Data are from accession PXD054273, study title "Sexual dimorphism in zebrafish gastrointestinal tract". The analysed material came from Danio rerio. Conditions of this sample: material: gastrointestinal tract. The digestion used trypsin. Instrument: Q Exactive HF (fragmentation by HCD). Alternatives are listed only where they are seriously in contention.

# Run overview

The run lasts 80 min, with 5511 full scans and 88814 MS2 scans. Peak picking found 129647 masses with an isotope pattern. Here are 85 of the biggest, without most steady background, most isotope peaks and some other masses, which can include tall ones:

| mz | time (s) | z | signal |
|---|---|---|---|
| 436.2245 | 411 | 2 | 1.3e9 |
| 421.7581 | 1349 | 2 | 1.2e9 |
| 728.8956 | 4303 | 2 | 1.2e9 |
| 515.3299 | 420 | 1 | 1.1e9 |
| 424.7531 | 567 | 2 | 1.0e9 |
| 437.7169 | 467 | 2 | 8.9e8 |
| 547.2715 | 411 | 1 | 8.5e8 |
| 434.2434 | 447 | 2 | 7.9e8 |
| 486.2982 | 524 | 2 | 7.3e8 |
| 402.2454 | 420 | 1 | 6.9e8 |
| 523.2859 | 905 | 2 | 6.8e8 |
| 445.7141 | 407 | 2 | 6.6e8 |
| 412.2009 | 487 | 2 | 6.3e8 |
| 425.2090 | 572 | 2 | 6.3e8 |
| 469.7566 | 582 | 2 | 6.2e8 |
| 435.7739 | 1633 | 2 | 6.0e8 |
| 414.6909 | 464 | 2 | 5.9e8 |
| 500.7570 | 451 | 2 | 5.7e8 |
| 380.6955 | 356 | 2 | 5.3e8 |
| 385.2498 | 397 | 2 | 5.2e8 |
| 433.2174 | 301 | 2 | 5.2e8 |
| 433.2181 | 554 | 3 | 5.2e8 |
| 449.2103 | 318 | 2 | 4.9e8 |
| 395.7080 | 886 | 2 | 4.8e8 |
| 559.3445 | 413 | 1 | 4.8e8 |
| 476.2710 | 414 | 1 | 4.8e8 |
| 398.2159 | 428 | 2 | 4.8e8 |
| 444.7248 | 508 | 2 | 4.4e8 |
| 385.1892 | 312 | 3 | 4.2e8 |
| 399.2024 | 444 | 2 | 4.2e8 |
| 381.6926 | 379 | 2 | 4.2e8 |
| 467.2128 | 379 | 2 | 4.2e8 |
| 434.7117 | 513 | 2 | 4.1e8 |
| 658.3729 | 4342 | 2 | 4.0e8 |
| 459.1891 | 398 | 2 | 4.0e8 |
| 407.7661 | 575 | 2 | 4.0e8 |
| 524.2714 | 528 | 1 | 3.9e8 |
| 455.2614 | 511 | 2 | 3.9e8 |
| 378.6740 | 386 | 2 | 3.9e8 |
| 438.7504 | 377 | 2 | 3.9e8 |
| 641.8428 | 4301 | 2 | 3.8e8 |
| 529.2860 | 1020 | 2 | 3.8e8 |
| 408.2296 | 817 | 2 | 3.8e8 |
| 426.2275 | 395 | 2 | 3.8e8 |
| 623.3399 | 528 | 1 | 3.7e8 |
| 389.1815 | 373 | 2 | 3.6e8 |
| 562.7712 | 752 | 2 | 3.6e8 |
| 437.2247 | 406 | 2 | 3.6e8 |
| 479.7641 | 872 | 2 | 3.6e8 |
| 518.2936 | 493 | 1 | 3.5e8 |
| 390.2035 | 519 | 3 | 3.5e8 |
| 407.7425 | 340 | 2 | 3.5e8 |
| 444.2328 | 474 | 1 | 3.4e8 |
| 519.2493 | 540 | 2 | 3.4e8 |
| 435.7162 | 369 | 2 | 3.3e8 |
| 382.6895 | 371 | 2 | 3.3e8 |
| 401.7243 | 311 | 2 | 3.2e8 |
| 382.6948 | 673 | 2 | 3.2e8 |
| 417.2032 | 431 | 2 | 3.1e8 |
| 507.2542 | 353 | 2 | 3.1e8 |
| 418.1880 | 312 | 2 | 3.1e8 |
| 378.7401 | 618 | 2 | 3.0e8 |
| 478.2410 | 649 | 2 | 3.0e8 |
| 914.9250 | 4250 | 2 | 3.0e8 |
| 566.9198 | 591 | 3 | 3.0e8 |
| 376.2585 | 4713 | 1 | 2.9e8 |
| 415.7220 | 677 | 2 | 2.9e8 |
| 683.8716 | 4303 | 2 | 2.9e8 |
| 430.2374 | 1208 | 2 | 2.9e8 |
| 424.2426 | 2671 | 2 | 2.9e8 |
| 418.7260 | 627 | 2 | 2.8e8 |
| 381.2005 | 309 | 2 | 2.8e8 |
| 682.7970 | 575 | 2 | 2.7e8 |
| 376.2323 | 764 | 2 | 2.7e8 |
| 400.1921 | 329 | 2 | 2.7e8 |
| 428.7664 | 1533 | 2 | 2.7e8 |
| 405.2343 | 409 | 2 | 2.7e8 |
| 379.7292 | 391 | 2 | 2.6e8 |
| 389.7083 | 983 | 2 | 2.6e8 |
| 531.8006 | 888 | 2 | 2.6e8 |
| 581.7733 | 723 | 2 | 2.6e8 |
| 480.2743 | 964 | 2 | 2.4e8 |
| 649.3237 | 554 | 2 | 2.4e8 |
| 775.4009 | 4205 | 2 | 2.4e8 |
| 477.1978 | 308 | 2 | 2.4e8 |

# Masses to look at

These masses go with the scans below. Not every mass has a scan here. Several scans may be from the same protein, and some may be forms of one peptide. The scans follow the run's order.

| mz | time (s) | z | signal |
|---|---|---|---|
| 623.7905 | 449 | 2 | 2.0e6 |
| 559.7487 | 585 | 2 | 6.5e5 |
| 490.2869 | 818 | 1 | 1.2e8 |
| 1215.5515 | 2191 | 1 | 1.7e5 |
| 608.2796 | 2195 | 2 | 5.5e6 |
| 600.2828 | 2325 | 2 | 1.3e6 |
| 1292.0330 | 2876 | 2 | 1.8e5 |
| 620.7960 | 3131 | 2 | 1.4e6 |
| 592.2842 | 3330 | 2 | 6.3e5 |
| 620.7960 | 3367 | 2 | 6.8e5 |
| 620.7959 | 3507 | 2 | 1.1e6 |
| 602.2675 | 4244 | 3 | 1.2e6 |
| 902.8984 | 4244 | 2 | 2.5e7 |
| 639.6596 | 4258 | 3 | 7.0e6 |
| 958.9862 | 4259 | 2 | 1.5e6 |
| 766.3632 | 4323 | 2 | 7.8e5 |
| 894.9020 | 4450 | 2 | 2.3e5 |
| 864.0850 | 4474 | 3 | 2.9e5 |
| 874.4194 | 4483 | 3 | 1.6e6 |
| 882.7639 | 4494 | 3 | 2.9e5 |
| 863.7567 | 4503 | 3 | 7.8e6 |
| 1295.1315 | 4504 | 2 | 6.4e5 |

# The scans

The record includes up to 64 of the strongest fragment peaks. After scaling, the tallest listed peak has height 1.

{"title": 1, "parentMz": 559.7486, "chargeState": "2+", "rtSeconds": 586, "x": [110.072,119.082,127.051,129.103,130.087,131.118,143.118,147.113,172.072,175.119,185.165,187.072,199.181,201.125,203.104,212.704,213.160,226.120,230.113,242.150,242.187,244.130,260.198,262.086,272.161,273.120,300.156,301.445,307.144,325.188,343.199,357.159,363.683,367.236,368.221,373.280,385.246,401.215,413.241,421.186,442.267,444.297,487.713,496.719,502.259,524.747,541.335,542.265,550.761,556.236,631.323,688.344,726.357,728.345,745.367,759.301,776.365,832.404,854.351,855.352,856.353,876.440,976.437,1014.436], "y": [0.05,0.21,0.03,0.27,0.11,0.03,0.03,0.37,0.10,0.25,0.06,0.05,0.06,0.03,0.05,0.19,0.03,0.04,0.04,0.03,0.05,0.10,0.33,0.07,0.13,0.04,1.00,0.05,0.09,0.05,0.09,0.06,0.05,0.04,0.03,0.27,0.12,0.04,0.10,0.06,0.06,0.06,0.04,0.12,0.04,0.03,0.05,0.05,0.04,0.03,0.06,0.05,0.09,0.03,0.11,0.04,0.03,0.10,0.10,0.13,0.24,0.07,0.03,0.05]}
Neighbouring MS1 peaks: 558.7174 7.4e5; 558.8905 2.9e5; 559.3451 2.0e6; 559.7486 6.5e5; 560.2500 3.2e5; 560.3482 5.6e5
Assignments: 147.113 = y1 +K; 307.144 = y2 +C[+57.0215]; 421.186 = y3 +N; 631.323 = y5 +PL; 688.344 = y6 +G; 745.367 = y7 +G; 832.404 = y8 +S; 172.072 = b2 +NG; 129.103 = y1-H2O; 130.087 = y1-NH3; 728.345 = y7-NH3
Proposed peptides:
#1 NGDSGGPLNC[+57.0215]K (99%)

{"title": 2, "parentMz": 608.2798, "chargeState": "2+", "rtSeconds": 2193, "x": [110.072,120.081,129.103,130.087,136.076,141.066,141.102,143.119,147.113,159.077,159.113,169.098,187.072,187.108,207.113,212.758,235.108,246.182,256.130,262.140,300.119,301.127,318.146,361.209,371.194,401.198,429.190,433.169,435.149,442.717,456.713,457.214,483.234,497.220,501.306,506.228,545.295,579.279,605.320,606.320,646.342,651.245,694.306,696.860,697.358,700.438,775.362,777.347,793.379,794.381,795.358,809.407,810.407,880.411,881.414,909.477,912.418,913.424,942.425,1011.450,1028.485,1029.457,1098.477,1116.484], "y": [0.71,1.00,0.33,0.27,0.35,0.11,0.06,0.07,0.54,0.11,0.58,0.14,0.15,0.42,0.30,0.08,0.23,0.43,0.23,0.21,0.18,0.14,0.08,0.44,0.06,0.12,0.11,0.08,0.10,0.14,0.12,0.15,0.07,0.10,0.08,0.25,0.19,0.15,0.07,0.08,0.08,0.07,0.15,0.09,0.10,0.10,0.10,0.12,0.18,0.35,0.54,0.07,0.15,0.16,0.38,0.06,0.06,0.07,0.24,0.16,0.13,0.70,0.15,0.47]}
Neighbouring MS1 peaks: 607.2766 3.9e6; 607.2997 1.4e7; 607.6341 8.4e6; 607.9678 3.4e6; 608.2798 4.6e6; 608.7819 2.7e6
Assignments: 147.113 = y1 +K; 262.140 = y2 +D; 361.209 = y3 +V; 579.279 = y4 +W[+31.9898]; 694.306 = y5 +D; 795.358 = y6 +T; 942.425 = y7 +F; 1029.457 = y8 +S; 1116.484 = y9 +S; 187.108 = b2 +VS; 129.103 = y1-H2O; 130.087 = y1-NH3; 777.347 = y6-H2O; 1011.450 = y8-H2O; 506.228 = y8-H2O++; 1098.477 = y9-H2O; 169.098 = b2-H2O; 256.130 = b3-H2O; 159.113 = a2; 207.113 = int(SF-CO); 235.108 = int(SF); 318.146 = int(W[+31.9898]V); 435.149 = int(TDW[+31.9898]); 120.081 = immonium F
Proposed peptides:
#1 VSSFTDW[+31.9898]VDK (90%)

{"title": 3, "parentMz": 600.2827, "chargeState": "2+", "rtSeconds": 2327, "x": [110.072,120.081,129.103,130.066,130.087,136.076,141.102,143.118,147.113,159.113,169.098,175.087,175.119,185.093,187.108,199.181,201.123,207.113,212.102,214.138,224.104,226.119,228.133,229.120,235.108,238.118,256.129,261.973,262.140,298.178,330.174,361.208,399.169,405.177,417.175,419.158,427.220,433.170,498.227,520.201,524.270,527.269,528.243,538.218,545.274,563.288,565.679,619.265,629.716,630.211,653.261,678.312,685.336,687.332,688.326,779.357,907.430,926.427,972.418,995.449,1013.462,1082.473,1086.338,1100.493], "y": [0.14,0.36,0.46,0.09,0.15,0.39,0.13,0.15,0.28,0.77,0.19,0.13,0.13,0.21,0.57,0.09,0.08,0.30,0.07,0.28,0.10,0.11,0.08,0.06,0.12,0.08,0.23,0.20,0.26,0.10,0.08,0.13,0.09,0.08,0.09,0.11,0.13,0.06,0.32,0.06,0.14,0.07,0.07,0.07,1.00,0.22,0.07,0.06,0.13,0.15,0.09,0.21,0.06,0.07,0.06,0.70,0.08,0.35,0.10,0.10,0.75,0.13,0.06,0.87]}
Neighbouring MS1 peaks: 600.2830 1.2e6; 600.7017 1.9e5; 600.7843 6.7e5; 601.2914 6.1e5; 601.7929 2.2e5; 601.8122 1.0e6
Compared with scan 2, the neutral mass is about 15.99 Da lighter. Shared peaks include scan 2's b2, y1, y2 and y3. Moved by the same mass: scan 2's y4 to 563.288, y5 to 678.312, y6 to 779.357, y7 to 926.427, y8 to 1013.462.
Assignments: 147.113 = y1 +K; 262.140 = y2 +D; 361.208 = y3 +V; 563.288 = y4 +W[+15.9949]; 678.312 = y5 +D; 779.357 = y6 +T; 926.427 = y7 +F; 1013.462 = y8 +S; 1100.493 = y9 +S; 187.108 = b2 +VS; 129.103 = y1-H2O; 130.087 = y1-NH3; 545.274 = y4-H2O; 995.449 = y8-H2O; 498.227 = y8-H2O++; 1082.473 = y9-H2O; 169.098 = b2-H2O; 256.129 = b3-H2O; 159.113 = a2; 207.113 = int(SF-CO); 235.108 = int(SF); 417.175 = int(DW[+15.9949]V); 419.158 = int(TDW[+15.9949]); 120.081 = immonium F
Proposed peptides:
#1 VSSFTDW[+15.9949]VDK (90%)

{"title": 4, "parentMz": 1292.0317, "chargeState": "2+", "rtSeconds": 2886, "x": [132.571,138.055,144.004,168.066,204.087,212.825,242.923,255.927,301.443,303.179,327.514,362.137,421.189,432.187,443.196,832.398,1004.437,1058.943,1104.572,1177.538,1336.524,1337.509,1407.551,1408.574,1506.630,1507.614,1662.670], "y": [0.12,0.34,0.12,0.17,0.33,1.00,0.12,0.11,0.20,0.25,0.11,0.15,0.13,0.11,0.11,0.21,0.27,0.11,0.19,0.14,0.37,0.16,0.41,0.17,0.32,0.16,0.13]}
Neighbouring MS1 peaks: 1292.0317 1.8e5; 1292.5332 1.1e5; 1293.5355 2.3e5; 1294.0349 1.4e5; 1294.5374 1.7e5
Assignments: 421.189 = y3 +NC[+57.0215]K; 832.398 = y8; 1004.437 = y10 +GD; 1336.524 = y13 +GC[+57.0215]N[+0.9840]; 1407.551 = y14 +A; 1506.630 = y15 +V; 362.137 = b3 +ETM; 443.196 = b4-H2O
Proposed peptides:
#1 ETMVC[+57.0215]AGGDGVVAGC[+57.0215]N[+0.9840]GDSGGPLNC[+57.0215]K (90%)

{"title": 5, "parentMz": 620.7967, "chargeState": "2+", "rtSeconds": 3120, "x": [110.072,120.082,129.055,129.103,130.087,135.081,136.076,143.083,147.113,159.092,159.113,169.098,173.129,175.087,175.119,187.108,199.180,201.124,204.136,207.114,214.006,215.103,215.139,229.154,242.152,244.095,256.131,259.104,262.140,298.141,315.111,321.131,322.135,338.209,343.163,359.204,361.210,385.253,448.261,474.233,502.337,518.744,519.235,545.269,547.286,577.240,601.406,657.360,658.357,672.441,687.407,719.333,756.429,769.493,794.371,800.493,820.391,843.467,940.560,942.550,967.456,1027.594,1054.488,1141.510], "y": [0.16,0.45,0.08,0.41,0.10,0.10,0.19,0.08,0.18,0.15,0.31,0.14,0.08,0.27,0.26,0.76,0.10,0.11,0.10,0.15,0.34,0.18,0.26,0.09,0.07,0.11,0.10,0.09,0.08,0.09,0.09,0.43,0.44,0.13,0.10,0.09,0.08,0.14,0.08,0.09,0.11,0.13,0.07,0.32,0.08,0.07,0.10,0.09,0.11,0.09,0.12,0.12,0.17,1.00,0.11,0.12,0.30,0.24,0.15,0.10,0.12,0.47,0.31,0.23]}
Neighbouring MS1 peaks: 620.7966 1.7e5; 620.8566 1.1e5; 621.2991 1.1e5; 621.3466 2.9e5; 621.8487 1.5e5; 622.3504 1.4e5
Against scan 2, the neutral mass is about 25.03 Da heavier. Recurring here: that scan's b2, y1, y2 and y3. Moved by the same mass: scan 2's y5 to 719.333, y6 to 820.391, y7 to 967.456, y8 to 1054.488, y9 to 1141.510.
Assignments: 147.113 = y1 +K; 262.140 = y2 +D; 361.210 = y3 +V; 547.286 = y4 +W; 719.333 = y5 +D[+57.0215]; 820.391 = y6 +T; 967.456 = y7 +F; 1054.488 = y8 +S; 1141.510 = y9 +S; 187.108 = b2 +VS; 129.103 = y1-H2O; 130.087 = y1-NH3; 518.744 = y8-H2O++; 519.235 = y8-NH3++; 169.098 = b2-H2O; 256.131 = b3-H2O; 159.113 = a2; 120.082 = immonium F; 159.092 = immonium W
Proposed peptides:
#1 VSSFTD[+57.0215]WVDK (90%)

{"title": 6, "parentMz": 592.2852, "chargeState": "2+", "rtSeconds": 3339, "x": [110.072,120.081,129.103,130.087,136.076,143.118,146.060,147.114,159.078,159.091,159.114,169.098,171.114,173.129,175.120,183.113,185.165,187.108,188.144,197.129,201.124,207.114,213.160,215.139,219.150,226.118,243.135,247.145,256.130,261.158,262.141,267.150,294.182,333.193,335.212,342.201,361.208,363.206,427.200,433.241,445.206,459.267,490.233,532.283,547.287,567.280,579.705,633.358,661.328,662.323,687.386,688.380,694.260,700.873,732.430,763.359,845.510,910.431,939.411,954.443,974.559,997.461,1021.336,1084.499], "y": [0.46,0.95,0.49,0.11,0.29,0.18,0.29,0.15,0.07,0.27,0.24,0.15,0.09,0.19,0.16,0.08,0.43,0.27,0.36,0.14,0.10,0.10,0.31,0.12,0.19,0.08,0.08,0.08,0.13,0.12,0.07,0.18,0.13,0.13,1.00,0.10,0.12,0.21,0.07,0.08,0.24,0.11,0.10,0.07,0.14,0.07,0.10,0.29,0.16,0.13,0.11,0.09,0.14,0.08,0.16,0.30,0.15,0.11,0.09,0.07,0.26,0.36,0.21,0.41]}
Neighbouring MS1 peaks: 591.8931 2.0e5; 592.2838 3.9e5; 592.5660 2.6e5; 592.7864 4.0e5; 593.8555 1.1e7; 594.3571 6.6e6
Against scan 5, this peptide measures about 57.02 Da lighter. The peaks in common include scan 5's b2, y1, y2, y3 and y4. Shifted by that mass: that scan's y5 to 662.323, y6 to 763.359, y7 to 910.431, y8 to 997.461, y9 to 1084.499.
Assignments: 147.114 = y1 +K; 262.141 = y2 +D; 361.208 = y3 +V; 547.287 = y4 +W; 662.323 = y5 +D; 763.359 = y6 +T; 910.431 = y7 +F; 997.461 = y8 +S; 1084.499 = y9 +S; 187.108 = b2 +VS; 129.103 = y1-H2O; 130.087 = y1-NH3; 490.233 = y8-H2O++; 169.098 = b2-H2O; 256.130 = b3-H2O; 159.114 = a2; 120.081 = immonium F; 159.091 = immonium W
Proposed peptides:
#1 VSSFTDWVDK (99%)

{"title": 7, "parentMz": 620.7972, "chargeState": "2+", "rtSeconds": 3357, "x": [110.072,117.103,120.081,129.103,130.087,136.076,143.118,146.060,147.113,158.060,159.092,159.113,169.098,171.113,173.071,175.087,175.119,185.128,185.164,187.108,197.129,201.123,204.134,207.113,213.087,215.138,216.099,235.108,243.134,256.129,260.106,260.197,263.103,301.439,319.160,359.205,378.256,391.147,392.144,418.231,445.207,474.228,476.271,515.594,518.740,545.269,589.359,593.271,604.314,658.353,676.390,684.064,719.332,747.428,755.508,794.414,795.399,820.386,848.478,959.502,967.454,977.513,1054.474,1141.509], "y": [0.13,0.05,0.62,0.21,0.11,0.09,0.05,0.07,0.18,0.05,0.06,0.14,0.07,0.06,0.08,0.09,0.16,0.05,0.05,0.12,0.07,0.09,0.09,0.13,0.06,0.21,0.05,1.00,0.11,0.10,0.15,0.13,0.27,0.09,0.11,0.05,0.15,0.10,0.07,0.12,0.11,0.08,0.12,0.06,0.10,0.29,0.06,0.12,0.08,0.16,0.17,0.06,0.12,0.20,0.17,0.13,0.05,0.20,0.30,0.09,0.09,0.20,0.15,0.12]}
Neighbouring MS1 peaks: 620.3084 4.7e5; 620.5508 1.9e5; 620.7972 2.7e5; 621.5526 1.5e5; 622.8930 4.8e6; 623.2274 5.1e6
Same precursor as scan 5, but 4 min later. A modification may sit on another residue here, which would move the fragments between the two sites. Shared peaks include scan 5's b2, y1, y5, y6, y7, y8 and y9.
Assignments: 147.113 = y1 +K; 319.160 = y2 +D[+57.0215]; 418.231 = y3 +V; 604.314 = y4 +W; 719.332 = y5 +D; 820.386 = y6 +T; 967.454 = y7 +F; 1054.474 = y8 +S; 1141.509 = y9 +S; 187.108 = b2 +VS; 129.103 = y1-H2O; 130.087 = y1-NH3; 518.740 = y8-H2O++; 169.098 = b2-H2O; 256.129 = b3-H2O; 159.113 = a2; 120.081 = immonium F; 159.092 = immonium W
Proposed peptides:
#1 VSSFTDWVD[+57.0215]K (75%)

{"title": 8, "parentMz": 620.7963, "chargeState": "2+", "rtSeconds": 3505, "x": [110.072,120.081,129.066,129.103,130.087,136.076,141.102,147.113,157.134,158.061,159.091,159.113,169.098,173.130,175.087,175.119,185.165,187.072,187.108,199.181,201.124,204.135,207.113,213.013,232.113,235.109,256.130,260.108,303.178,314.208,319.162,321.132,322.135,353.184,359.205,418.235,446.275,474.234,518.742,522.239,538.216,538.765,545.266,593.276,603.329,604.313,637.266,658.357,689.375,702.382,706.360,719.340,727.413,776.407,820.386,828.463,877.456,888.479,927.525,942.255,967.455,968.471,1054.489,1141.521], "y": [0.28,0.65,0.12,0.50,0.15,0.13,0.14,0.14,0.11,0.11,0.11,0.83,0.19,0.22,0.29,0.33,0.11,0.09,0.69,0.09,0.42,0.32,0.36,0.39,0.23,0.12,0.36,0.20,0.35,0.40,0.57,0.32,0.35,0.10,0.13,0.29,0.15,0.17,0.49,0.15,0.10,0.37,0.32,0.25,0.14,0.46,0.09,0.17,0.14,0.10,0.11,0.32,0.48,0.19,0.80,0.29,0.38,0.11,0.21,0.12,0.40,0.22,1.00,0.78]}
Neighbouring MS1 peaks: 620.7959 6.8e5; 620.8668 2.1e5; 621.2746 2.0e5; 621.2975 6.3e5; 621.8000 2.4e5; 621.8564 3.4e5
Same precursor as scan 5, but 6 min later. A modification may sit on another residue here, which would move the fragments between the two sites. The peaks in common include that scan's b2, y1, y5, y6, y7, y8 and y9.
Assignments: 147.113 = y1 +K; 319.162 = y2 +D[+57.0215]; 418.235 = y3 +V; 604.313 = y4 +W; 719.340 = y5 +D; 820.386 = y6 +T; 967.455 = y7 +F; 1054.489 = y8 +S; 1141.521 = y9 +S; 187.108 = b2 +VS; 129.103 = y1-H2O; 130.087 = y1-NH3; 518.742 = y8-H2O++; 169.098 = b2-H2O; 256.130 = b3-H2O; 159.113 = a2; 207.113 = int(SF-CO); 235.109 = int(SF); 120.081 = immonium F; 159.091 = immonium W
Proposed peptides:
#1 VSSFTDWVD[+57.0215]K (75%)

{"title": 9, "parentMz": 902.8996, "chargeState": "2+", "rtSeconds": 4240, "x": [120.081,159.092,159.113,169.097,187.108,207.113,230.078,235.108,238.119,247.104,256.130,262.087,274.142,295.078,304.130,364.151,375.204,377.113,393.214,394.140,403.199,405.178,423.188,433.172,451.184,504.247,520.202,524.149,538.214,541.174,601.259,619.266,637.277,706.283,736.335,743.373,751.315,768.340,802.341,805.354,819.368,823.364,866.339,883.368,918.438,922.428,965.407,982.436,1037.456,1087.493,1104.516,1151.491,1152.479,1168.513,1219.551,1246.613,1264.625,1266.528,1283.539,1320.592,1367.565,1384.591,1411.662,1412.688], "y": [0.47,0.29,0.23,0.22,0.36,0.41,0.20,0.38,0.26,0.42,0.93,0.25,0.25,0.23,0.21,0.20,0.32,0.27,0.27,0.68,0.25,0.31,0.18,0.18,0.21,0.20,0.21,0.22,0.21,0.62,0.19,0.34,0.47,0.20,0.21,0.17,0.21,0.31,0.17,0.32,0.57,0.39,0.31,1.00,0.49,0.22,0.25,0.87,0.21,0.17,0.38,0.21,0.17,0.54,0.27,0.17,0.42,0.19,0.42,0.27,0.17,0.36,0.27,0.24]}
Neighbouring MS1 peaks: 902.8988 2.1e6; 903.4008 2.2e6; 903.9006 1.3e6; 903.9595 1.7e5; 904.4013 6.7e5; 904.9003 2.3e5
Against scan 3, this peptide measures about 605.23 Da heavier. Recurring here: that scan's b2. Moved by the same mass: scan 3's y4 to 1168.513 (y9 here), y5 to 1283.539 (y10 here), y6 to 1384.591 (y11 here).
Assignments: 247.104 = y2 +NN; 394.140 = y3 +M[+15.9949]; 541.174 = y4 +M[+15.9949]; 768.340 = y6 +KV; 883.368 = y7 +D; 982.436 = y8 +V; 1168.513 = y9 +W; 1283.539 = y10 +D; 1384.591 = y11 +T; 187.108 = b2 +VS; 274.142 = b3 +S; 637.277 = b6 +FTD; 823.364 = b7 +W; 922.428 = b8 +V; 1037.456 = b9 +D; 1264.625 = b11 +KV; 1411.662 = b12 +M[+15.9949]; 230.078 = y2-NH3; 377.113 = y3-NH3; 524.149 = y4-NH3; 751.315 = y6-NH3; 819.368 = y7-CH4SO; 866.339 = y7-NH3; 918.438 = y8-CH4SO; 965.407 = y8-NH3; 1104.516 = y9-CH4SO; 1151.491 = y9-NH3; 1219.551 = y10-CH4SO; 1266.528 = y10-NH3; 1320.592 = y11-CH4SO; 1367.565 = y11-NH3; 169.097 = b2-H2O; 256.130 = b3-H2O; 403.199 = b4-H2O; 504.247 = b5-H2O; 619.266 = b6-H2O; 805.354 = b7-H2O; 1246.613 = b11-H2O; 159.113 = a2; 207.113 = int(SF-CO); 235.108 = int(SF); 262.087 = int(M[+15.9949]N); 295.078 = int(M[+15.9949]M[+15.9949]); 364.151 = int(FTD); 375.204 = int(KVM[+15.9949]); 423.188 = int(SSFT); 451.184 = int(SFTD); 120.081 = immonium F; 159.092 = immonium W
Proposed peptides:
#1 VSSFTDWVDKVM[+15.9949]M[+15.9949]NN (99%)

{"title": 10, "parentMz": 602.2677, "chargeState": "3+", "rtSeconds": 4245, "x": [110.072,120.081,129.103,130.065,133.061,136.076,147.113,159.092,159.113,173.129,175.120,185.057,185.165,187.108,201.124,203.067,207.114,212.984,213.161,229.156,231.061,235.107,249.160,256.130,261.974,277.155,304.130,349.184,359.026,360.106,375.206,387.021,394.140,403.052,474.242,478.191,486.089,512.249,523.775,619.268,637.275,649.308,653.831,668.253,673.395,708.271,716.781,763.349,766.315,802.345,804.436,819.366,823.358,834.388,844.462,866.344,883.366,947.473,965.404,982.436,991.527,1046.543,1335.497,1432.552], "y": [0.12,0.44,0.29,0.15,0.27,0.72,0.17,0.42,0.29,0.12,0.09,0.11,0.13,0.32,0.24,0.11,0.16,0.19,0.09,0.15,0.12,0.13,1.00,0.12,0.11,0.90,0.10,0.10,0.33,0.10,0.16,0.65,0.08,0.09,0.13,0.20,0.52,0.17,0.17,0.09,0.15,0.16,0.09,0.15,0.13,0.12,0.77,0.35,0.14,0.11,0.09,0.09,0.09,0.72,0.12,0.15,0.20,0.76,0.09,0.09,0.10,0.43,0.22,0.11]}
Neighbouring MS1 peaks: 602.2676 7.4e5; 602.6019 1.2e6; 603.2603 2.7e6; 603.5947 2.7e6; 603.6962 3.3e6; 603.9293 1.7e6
Same neutral mass as scan 9, at another charge and at about the same time. Shared peaks include that scan's b2, b7, y3, y7 and y8.
Assignments: 133.061 = y1 +N; 394.140 = y3 +M[+15.9949]N; 883.366 = y7; 982.436 = y8 +V; 187.108 = b2 +VS; 823.358 = b7; 819.366 = y7-CH4SO; 866.344 = y7-NH3; 965.404 = y8-NH3; 256.130 = b3-H2O; 619.268 = b6-H2O; 159.113 = a2; 120.081 = immonium F; 159.092 = immonium W
Proposed peptides:
#1 VSSFTDWVDKVM[+15.9949]M[+15.9949]NN (90%)

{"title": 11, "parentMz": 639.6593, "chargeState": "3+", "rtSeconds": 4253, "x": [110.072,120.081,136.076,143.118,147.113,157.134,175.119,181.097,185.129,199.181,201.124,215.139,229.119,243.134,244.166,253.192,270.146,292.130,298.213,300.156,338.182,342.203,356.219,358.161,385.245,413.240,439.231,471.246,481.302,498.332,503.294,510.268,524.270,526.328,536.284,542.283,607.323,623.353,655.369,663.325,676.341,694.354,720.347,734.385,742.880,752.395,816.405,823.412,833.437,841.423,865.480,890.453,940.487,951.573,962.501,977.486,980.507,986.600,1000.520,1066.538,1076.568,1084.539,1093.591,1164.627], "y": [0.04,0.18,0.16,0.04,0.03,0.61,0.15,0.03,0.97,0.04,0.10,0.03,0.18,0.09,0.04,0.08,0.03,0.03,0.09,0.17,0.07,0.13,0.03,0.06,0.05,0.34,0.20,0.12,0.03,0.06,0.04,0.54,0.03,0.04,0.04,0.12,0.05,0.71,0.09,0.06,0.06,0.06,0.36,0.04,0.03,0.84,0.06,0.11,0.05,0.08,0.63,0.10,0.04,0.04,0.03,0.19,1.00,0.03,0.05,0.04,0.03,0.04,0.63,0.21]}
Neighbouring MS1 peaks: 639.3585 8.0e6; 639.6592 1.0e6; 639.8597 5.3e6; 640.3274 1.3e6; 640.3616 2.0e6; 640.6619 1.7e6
Assignments: 175.119 = y1 +R; 503.294 = y4 +NTI; 663.325 = y5 +C[+57.0215]; 720.347 = y6 +G; 833.437 = y7 +L; 890.453 = y8 +G; 977.486 = y9 +S; 229.119 = b2 +EV; 536.284 = b5 +HGI; 607.323 = b6 +A; 694.354 = b7 +S; 841.423 = b8 +F; 940.487 = b9 +V; 1084.539 = b11 +SG; 816.405 = y7-NH3; 676.341 = b7-H2O; 823.412 = b8-H2O; 1066.538 = b11-H2O; 201.124 = a2; 338.182 = a3; 110.072 = immonium H; 120.081 = immonium F
Proposed peptides:
#1 EVHGIASFVSGLGC[+57.0215]NTIR (99%)

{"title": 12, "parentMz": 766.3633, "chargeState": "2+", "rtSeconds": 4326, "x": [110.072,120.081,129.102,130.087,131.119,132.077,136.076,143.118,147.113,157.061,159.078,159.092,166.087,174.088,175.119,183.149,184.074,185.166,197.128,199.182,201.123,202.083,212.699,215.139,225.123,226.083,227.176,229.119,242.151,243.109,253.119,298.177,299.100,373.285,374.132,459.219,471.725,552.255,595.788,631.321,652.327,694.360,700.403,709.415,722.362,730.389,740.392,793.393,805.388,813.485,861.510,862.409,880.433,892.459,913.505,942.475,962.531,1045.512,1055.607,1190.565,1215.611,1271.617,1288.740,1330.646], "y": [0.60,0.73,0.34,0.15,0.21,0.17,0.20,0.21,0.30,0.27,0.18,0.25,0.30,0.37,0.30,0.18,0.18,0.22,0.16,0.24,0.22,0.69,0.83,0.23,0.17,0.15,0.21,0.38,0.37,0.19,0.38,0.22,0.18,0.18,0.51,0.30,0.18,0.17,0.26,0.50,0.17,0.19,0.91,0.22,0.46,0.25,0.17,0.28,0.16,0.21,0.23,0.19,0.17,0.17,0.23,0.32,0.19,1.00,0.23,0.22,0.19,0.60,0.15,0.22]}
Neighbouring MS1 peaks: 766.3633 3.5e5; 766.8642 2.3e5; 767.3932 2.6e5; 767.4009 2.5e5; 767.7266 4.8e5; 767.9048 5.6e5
Assignments: 166.087 = y1 +F; 253.119 = y2 +S; 631.321 = y6; 730.389 = y7 +V; 1045.512 = y9 +WE; 1215.611 = y11 +GI; 1330.646 = y12 +D; 202.083 = b2 +NS; 374.132 = b4 +DG; 184.074 = b2-H2O; 299.100 = b3-H2O; 1190.565 = b11-H2O; 595.788 = b11-H2O++; 174.088 = a2; 242.151 = int(GIA); 552.255 = int(WEVH); 110.072 = immonium H; 120.081 = immonium F; 159.092 = immonium W
Proposed peptides:
#1 NSDGIWEVHGIASF (99%)

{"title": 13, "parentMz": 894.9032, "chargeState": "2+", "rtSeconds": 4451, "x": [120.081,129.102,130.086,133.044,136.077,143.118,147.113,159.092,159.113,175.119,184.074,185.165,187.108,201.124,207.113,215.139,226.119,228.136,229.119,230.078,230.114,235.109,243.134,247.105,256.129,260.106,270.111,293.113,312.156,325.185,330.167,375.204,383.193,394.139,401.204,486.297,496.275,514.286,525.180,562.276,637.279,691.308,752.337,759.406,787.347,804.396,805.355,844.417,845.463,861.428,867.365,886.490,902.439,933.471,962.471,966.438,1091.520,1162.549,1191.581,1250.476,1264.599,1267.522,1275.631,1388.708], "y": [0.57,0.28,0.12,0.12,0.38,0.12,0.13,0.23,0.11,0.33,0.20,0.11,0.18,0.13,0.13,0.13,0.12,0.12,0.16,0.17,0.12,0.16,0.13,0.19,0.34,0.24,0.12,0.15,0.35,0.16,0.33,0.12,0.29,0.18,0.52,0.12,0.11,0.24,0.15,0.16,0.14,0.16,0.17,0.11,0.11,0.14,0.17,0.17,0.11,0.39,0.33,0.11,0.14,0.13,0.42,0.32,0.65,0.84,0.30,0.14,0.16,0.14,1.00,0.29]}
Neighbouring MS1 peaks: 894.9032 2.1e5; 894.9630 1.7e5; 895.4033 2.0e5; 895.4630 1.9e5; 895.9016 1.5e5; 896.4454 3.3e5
Relative to scan 10, this peptide measures about 15.99 Da lighter. The peaks in common include scan 10's b2 and y3. Shifted by that mass: scan 10's y7 to 867.365, y8 to 966.438.
Assignments: 247.105 = y2 +NN; 394.139 = y3 +M[+15.9949]; 525.180 = y4 +M; 752.337 = y6 +KV; 867.365 = y7 +D; 966.438 = y8 +V; 1267.522 = y10 +DW; 187.108 = b2 +VS; 637.279 = b6; 1264.599 = b11; 230.078 = y2-NH3; 902.439 = y8-CH4SO; 256.129 = b3-H2O; 805.355 = b7-H2O; 159.113 = a2; 120.081 = immonium F; 159.092 = immonium W
Proposed peptides:
#1 VSSFTDWVDKVMM[+15.9949]NN (95%)

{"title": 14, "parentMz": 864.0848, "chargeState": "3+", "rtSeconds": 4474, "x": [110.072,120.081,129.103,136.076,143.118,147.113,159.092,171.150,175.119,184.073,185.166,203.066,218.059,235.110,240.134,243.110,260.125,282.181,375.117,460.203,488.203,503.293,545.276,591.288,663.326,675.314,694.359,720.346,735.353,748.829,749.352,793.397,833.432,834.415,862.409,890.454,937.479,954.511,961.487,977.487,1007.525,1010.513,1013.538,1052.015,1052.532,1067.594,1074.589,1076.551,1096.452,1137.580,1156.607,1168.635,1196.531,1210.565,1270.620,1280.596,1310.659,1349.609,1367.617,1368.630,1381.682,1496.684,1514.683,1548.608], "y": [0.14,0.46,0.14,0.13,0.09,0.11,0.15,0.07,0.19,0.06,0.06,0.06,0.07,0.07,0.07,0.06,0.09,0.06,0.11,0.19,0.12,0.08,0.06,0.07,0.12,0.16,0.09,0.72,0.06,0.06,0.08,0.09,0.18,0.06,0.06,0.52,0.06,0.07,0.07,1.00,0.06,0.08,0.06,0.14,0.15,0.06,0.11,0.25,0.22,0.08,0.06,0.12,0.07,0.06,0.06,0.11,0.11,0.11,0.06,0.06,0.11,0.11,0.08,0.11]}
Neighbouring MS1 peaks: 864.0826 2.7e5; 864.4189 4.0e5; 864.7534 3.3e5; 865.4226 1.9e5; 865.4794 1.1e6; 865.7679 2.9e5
Against scan 11, the neutral mass is about 673.28 Da heavier. Shared peaks include scan 11's y1, y4, y5, y6, y7, y8 and y9. Moved by the same mass: that scan's b6 to 1280.596 (b12 here), b7 to 1367.617 (b13 here), b8 to 1514.683 (b14 here).
Assignments: 175.119 = y1 +R; 503.293 = y4 +NTI; 663.326 = y5 +C[+57.0215]; 720.346 = y6 +G; 833.432 = y7 +L; 890.454 = y8 +G; 977.487 = y9 +S; 1076.551 = y10 +V; 1310.659 = y12 +SF; 1381.682 = y13 +A; 1052.015 = y19++; 203.066 = b2 +N[+0.9840]S; 375.117 = b4 +DG; 488.203 = b5 +I; 1096.452 = b10; 1280.596 = b12 +IA; 1367.617 = b13 +S; 1514.683 = b14 +F; 1349.609 = b13-H2O; 675.314 = b13-H2O++; 1496.684 = b14-H2O; 460.203 = a5; 218.059 = int(GC[+57.0215]); 235.110 = int(SF); 110.072 = immonium H; 120.081 = immonium F; 159.092 = immonium W; 1368.630 = b13 isotope
Proposed peptides:
#1 N[+0.9840]SDGIWEVHGIASFVSGLGC[+57.0215]NTIR (98%)

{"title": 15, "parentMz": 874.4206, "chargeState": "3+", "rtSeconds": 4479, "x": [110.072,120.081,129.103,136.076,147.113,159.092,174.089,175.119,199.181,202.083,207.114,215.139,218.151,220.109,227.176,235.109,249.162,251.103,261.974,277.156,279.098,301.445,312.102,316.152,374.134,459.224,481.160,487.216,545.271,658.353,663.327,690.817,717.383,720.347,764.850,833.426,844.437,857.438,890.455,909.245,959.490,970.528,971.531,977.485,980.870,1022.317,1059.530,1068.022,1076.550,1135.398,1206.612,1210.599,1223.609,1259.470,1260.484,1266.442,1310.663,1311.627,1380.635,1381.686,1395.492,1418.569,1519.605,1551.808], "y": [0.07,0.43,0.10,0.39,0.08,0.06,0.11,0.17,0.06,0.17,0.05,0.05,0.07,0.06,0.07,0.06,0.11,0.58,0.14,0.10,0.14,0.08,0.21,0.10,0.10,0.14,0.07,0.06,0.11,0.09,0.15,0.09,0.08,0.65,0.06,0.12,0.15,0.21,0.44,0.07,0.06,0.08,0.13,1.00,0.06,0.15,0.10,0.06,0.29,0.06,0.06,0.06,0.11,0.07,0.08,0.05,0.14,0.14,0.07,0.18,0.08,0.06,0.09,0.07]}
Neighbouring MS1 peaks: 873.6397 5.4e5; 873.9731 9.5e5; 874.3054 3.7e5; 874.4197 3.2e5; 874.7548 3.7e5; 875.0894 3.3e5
Against scan 14, this peptide measures about 31.01 Da heavier. The peaks in common include that scan's y5, y6, y7, y8, y9, y10, y12 and y13.
Assignments: 175.119 = y1 +R; 663.327 = y5; 720.347 = y6 +G; 833.426 = y7 +L; 890.455 = y8 +G; 977.485 = y9 +S; 1076.550 = y10 +V; 1223.609 = y11 +F; 1310.663 = y12 +S; 1381.686 = y13 +A; 1551.808 = y15 +GI; 1068.022 = y19++; 1210.599 = y22++ +DGI; 202.083 = b2 +NS; 374.134 = b4 +DG; 487.216 = b5 +I; 959.490 = y9-H2O; 1059.530 = y10-NH3; 1206.612 = y11-NH3; 1380.635 = b13-H2O; 690.817 = b13-H2O++; 764.850 = b14-NH3++; 174.089 = a2; 459.224 = a5; 207.114 = int(SF-CO); 215.139 = int(TI); 235.109 = int(SF); 110.072 = immonium H; 120.081 = immonium F; 159.092 = immonium W
Proposed peptides:
#1 NSDGIW[+31.9898]EVHGIASFVSGLGC[+57.0215]NTIR (85%)

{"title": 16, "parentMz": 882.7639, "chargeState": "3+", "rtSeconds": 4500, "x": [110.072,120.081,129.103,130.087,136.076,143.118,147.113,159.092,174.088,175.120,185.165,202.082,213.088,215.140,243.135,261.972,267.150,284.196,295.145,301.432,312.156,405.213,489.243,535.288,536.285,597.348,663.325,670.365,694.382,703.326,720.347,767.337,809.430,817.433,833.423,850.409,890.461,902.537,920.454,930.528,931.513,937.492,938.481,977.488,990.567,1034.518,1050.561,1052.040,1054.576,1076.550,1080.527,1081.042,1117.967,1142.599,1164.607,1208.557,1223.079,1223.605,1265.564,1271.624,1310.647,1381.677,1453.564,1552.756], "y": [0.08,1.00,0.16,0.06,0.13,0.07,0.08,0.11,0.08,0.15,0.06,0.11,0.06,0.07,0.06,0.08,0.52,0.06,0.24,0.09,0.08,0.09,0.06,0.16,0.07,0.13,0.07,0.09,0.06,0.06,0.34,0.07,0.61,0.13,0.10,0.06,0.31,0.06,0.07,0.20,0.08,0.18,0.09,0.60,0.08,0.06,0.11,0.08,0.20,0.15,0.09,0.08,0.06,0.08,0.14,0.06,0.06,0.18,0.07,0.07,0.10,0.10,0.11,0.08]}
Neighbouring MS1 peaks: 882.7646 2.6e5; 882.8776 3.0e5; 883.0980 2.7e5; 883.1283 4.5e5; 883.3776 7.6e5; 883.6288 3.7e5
Assignments: 175.120 = y1 +R; 663.325 = y5; 720.347 = y6 +G; 833.423 = y7 +L; 890.461 = y8 +G; 977.488 = y9 +S; 489.243 = y9++; 1076.550 = y10 +V; 1223.605 = y11 +F; 1310.647 = y12 +S; 1381.677 = y13 +A; 1080.527 = y19++; 1223.079 = y22++ +DGI; 202.082 = b2 +NS; 703.326 = y6-NH3; 174.088 = a2; 215.140 = int(TI); 405.213 = int(ASFV); 110.072 = immonium H; 120.081 = immonium F; 159.092 = immonium W
Proposed peptides:
#1 NSDGIWEVH[+57.0215]GIASFVSGLGC[+57.0215]NTIR (40%)
#2 NSDGIWE[+57.0215]VHGIASFVSGLGC[+57.0215]NTIR (15%)
#3 NSD[+57.0215]GIWEVHGIASFVSGLGC[+57.0215]NTIR (10%)

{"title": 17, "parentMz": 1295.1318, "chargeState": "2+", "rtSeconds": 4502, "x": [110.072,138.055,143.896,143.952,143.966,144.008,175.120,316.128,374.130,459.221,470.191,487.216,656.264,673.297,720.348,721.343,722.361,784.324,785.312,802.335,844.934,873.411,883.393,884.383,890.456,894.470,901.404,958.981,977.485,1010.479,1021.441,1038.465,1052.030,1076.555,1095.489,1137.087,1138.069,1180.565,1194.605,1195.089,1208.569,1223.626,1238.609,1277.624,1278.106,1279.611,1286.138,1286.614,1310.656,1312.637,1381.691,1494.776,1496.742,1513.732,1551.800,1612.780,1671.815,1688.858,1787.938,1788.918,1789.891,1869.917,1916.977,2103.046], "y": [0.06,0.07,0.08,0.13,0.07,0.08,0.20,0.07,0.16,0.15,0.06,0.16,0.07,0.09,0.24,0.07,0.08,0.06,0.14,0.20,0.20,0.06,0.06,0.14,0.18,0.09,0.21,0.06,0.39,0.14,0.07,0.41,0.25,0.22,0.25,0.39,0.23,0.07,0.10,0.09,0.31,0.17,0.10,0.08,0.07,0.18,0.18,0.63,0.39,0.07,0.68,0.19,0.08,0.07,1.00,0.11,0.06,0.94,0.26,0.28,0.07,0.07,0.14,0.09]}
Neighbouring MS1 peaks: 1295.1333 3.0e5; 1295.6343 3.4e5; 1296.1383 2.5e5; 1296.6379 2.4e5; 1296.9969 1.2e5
Compared with scan 14, this peptide measures about 0.98 Da lighter. Recurring here: scan 14's y1, y6, y8, y9, y10, y12, y13 and y19++. Moved by the same mass: scan 14's b4 to 374.130, b5 to 487.216, b10 to 1095.489, b12 to 1279.611.
Assignments: 175.120 = y1 +R; 720.348 = y6; 890.456 = y8 +GL; 977.485 = y9 +S; 1076.555 = y10 +V; 1223.626 = y11 +F; 1310.656 = y12 +S; 1381.691 = y13 +A; 1494.776 = y14 +I; 1551.800 = y15 +G; 1688.858 = y16 +H; 844.934 = y16++; 1787.938 = y17 +V; 894.470 = y17++; 1916.977 = y18 +E; 958.981 = y18++; 2103.046 = y19 +W; 1052.030 = y19++; 1137.087 = y21++ +GI; 1194.605 = y22++ +D; 374.130 = b4; 487.216 = b5 +I; 673.297 = b6 +W; 802.335 = b7 +E; 901.404 = b8 +V; 1038.465 = b9 +H; 1095.489 = b10 +G; 1208.569 = b11 +I; 1279.611 = b12 +A; 1612.780 = b15 +SFV; 1869.917 = b18 +SGL; 470.191 = b5-NH3; 656.264 = b6-NH3; 784.324 = b7-H2O; 785.312 = b7-NH3; 883.393 = b8-H2O; 884.383 = b8-NH3; 1021.441 = b9-NH3; 459.221 = a5; 873.411 = a8; 1010.479 = a9; 1286.138 = parent-H2O++; 1286.614 = parent-NH3++; 316.128 = int(WE); 110.072 = immonium H
Proposed peptides:
#1 NSDGIWEVHGIASFVSGLGC[+57.0215]NTIR (99%)

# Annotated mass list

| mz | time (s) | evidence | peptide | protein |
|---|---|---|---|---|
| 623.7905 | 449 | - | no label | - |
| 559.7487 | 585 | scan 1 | NGDSGGPLNC[+57.0215]K | ela3l |
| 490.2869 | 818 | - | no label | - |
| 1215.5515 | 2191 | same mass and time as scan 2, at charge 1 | VSSFTDW[+31.9898]VDK | ela3l |
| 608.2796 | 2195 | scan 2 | VSSFTDW[+31.9898]VDK | ela3l |
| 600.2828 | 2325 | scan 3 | VSSFTDW[+15.9949]VDK | ela3l |
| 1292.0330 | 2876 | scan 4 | ETMVC[+57.0215]AGGDGVVAGC[+57.0215]N[+0.9840]GDSGGPLNC[+57.0215]K | ela3l |
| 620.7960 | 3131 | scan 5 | VSSFTD[+57.0215]WVDK | ela3l |
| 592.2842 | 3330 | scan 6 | VSSFTDWVDK | ela3l |
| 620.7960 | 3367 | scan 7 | VSSFTDWVD[+57.0215]K (uncertain) | ela3l, if the peptide is right |
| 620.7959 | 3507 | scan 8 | VSSFTDWVD[+57.0215]K (uncertain) | ela3l, if the peptide is right |
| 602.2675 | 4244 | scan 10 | VSSFTDWVDKVM[+15.9949]M[+15.9949]NN | ela3l |
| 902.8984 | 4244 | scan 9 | VSSFTDWVDKVM[+15.9949]M[+15.9949]NN | ela3l |
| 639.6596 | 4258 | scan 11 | EVHGIASFVSGLGC[+57.0215]NTIR | ela3l |
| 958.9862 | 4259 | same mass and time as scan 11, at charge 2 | EVHGIASFVSGLGC[+57.0215]NTIR | ela3l |
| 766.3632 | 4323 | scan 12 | NSDGIWEVHGIASF | ela3l |
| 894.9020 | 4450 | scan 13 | VSSFTDWVDKVMM[+15.9949]NN | ela3l |
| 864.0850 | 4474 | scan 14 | N[+0.9840]SDGIWEVHGIASFVSGLGC[+57.0215]NTIR | ela3l |
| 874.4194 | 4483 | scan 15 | NSDGIW[+31.9898]EVHGIASFVSGLGC[+57.0215]NTIR | ela3l |
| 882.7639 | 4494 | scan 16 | NSDGIWEVH[+57.0215]GIASFVSGLGC[+57.0215]NTIR (only a guess) | ela3l, if the peptide is right |
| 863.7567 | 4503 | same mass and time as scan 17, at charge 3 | NSDGIWEVHGIASFVSGLGC[+57.0215]NTIR | ela3l |
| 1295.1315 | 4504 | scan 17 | NSDGIWEVHGIASFVSGLGC[+57.0215]NTIR | ela3l |

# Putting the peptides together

- Scans 1, 2, 3, 4, 5, 6, 9, 10, 11, 12, 13, 14, 15 and 17: 7 peptides of Ela3l protein (ela3l, Q504D4). These scans cover residues 130-179 and 187-201 of its 201 residues. Scans 7, 8 and 16 may belong here too.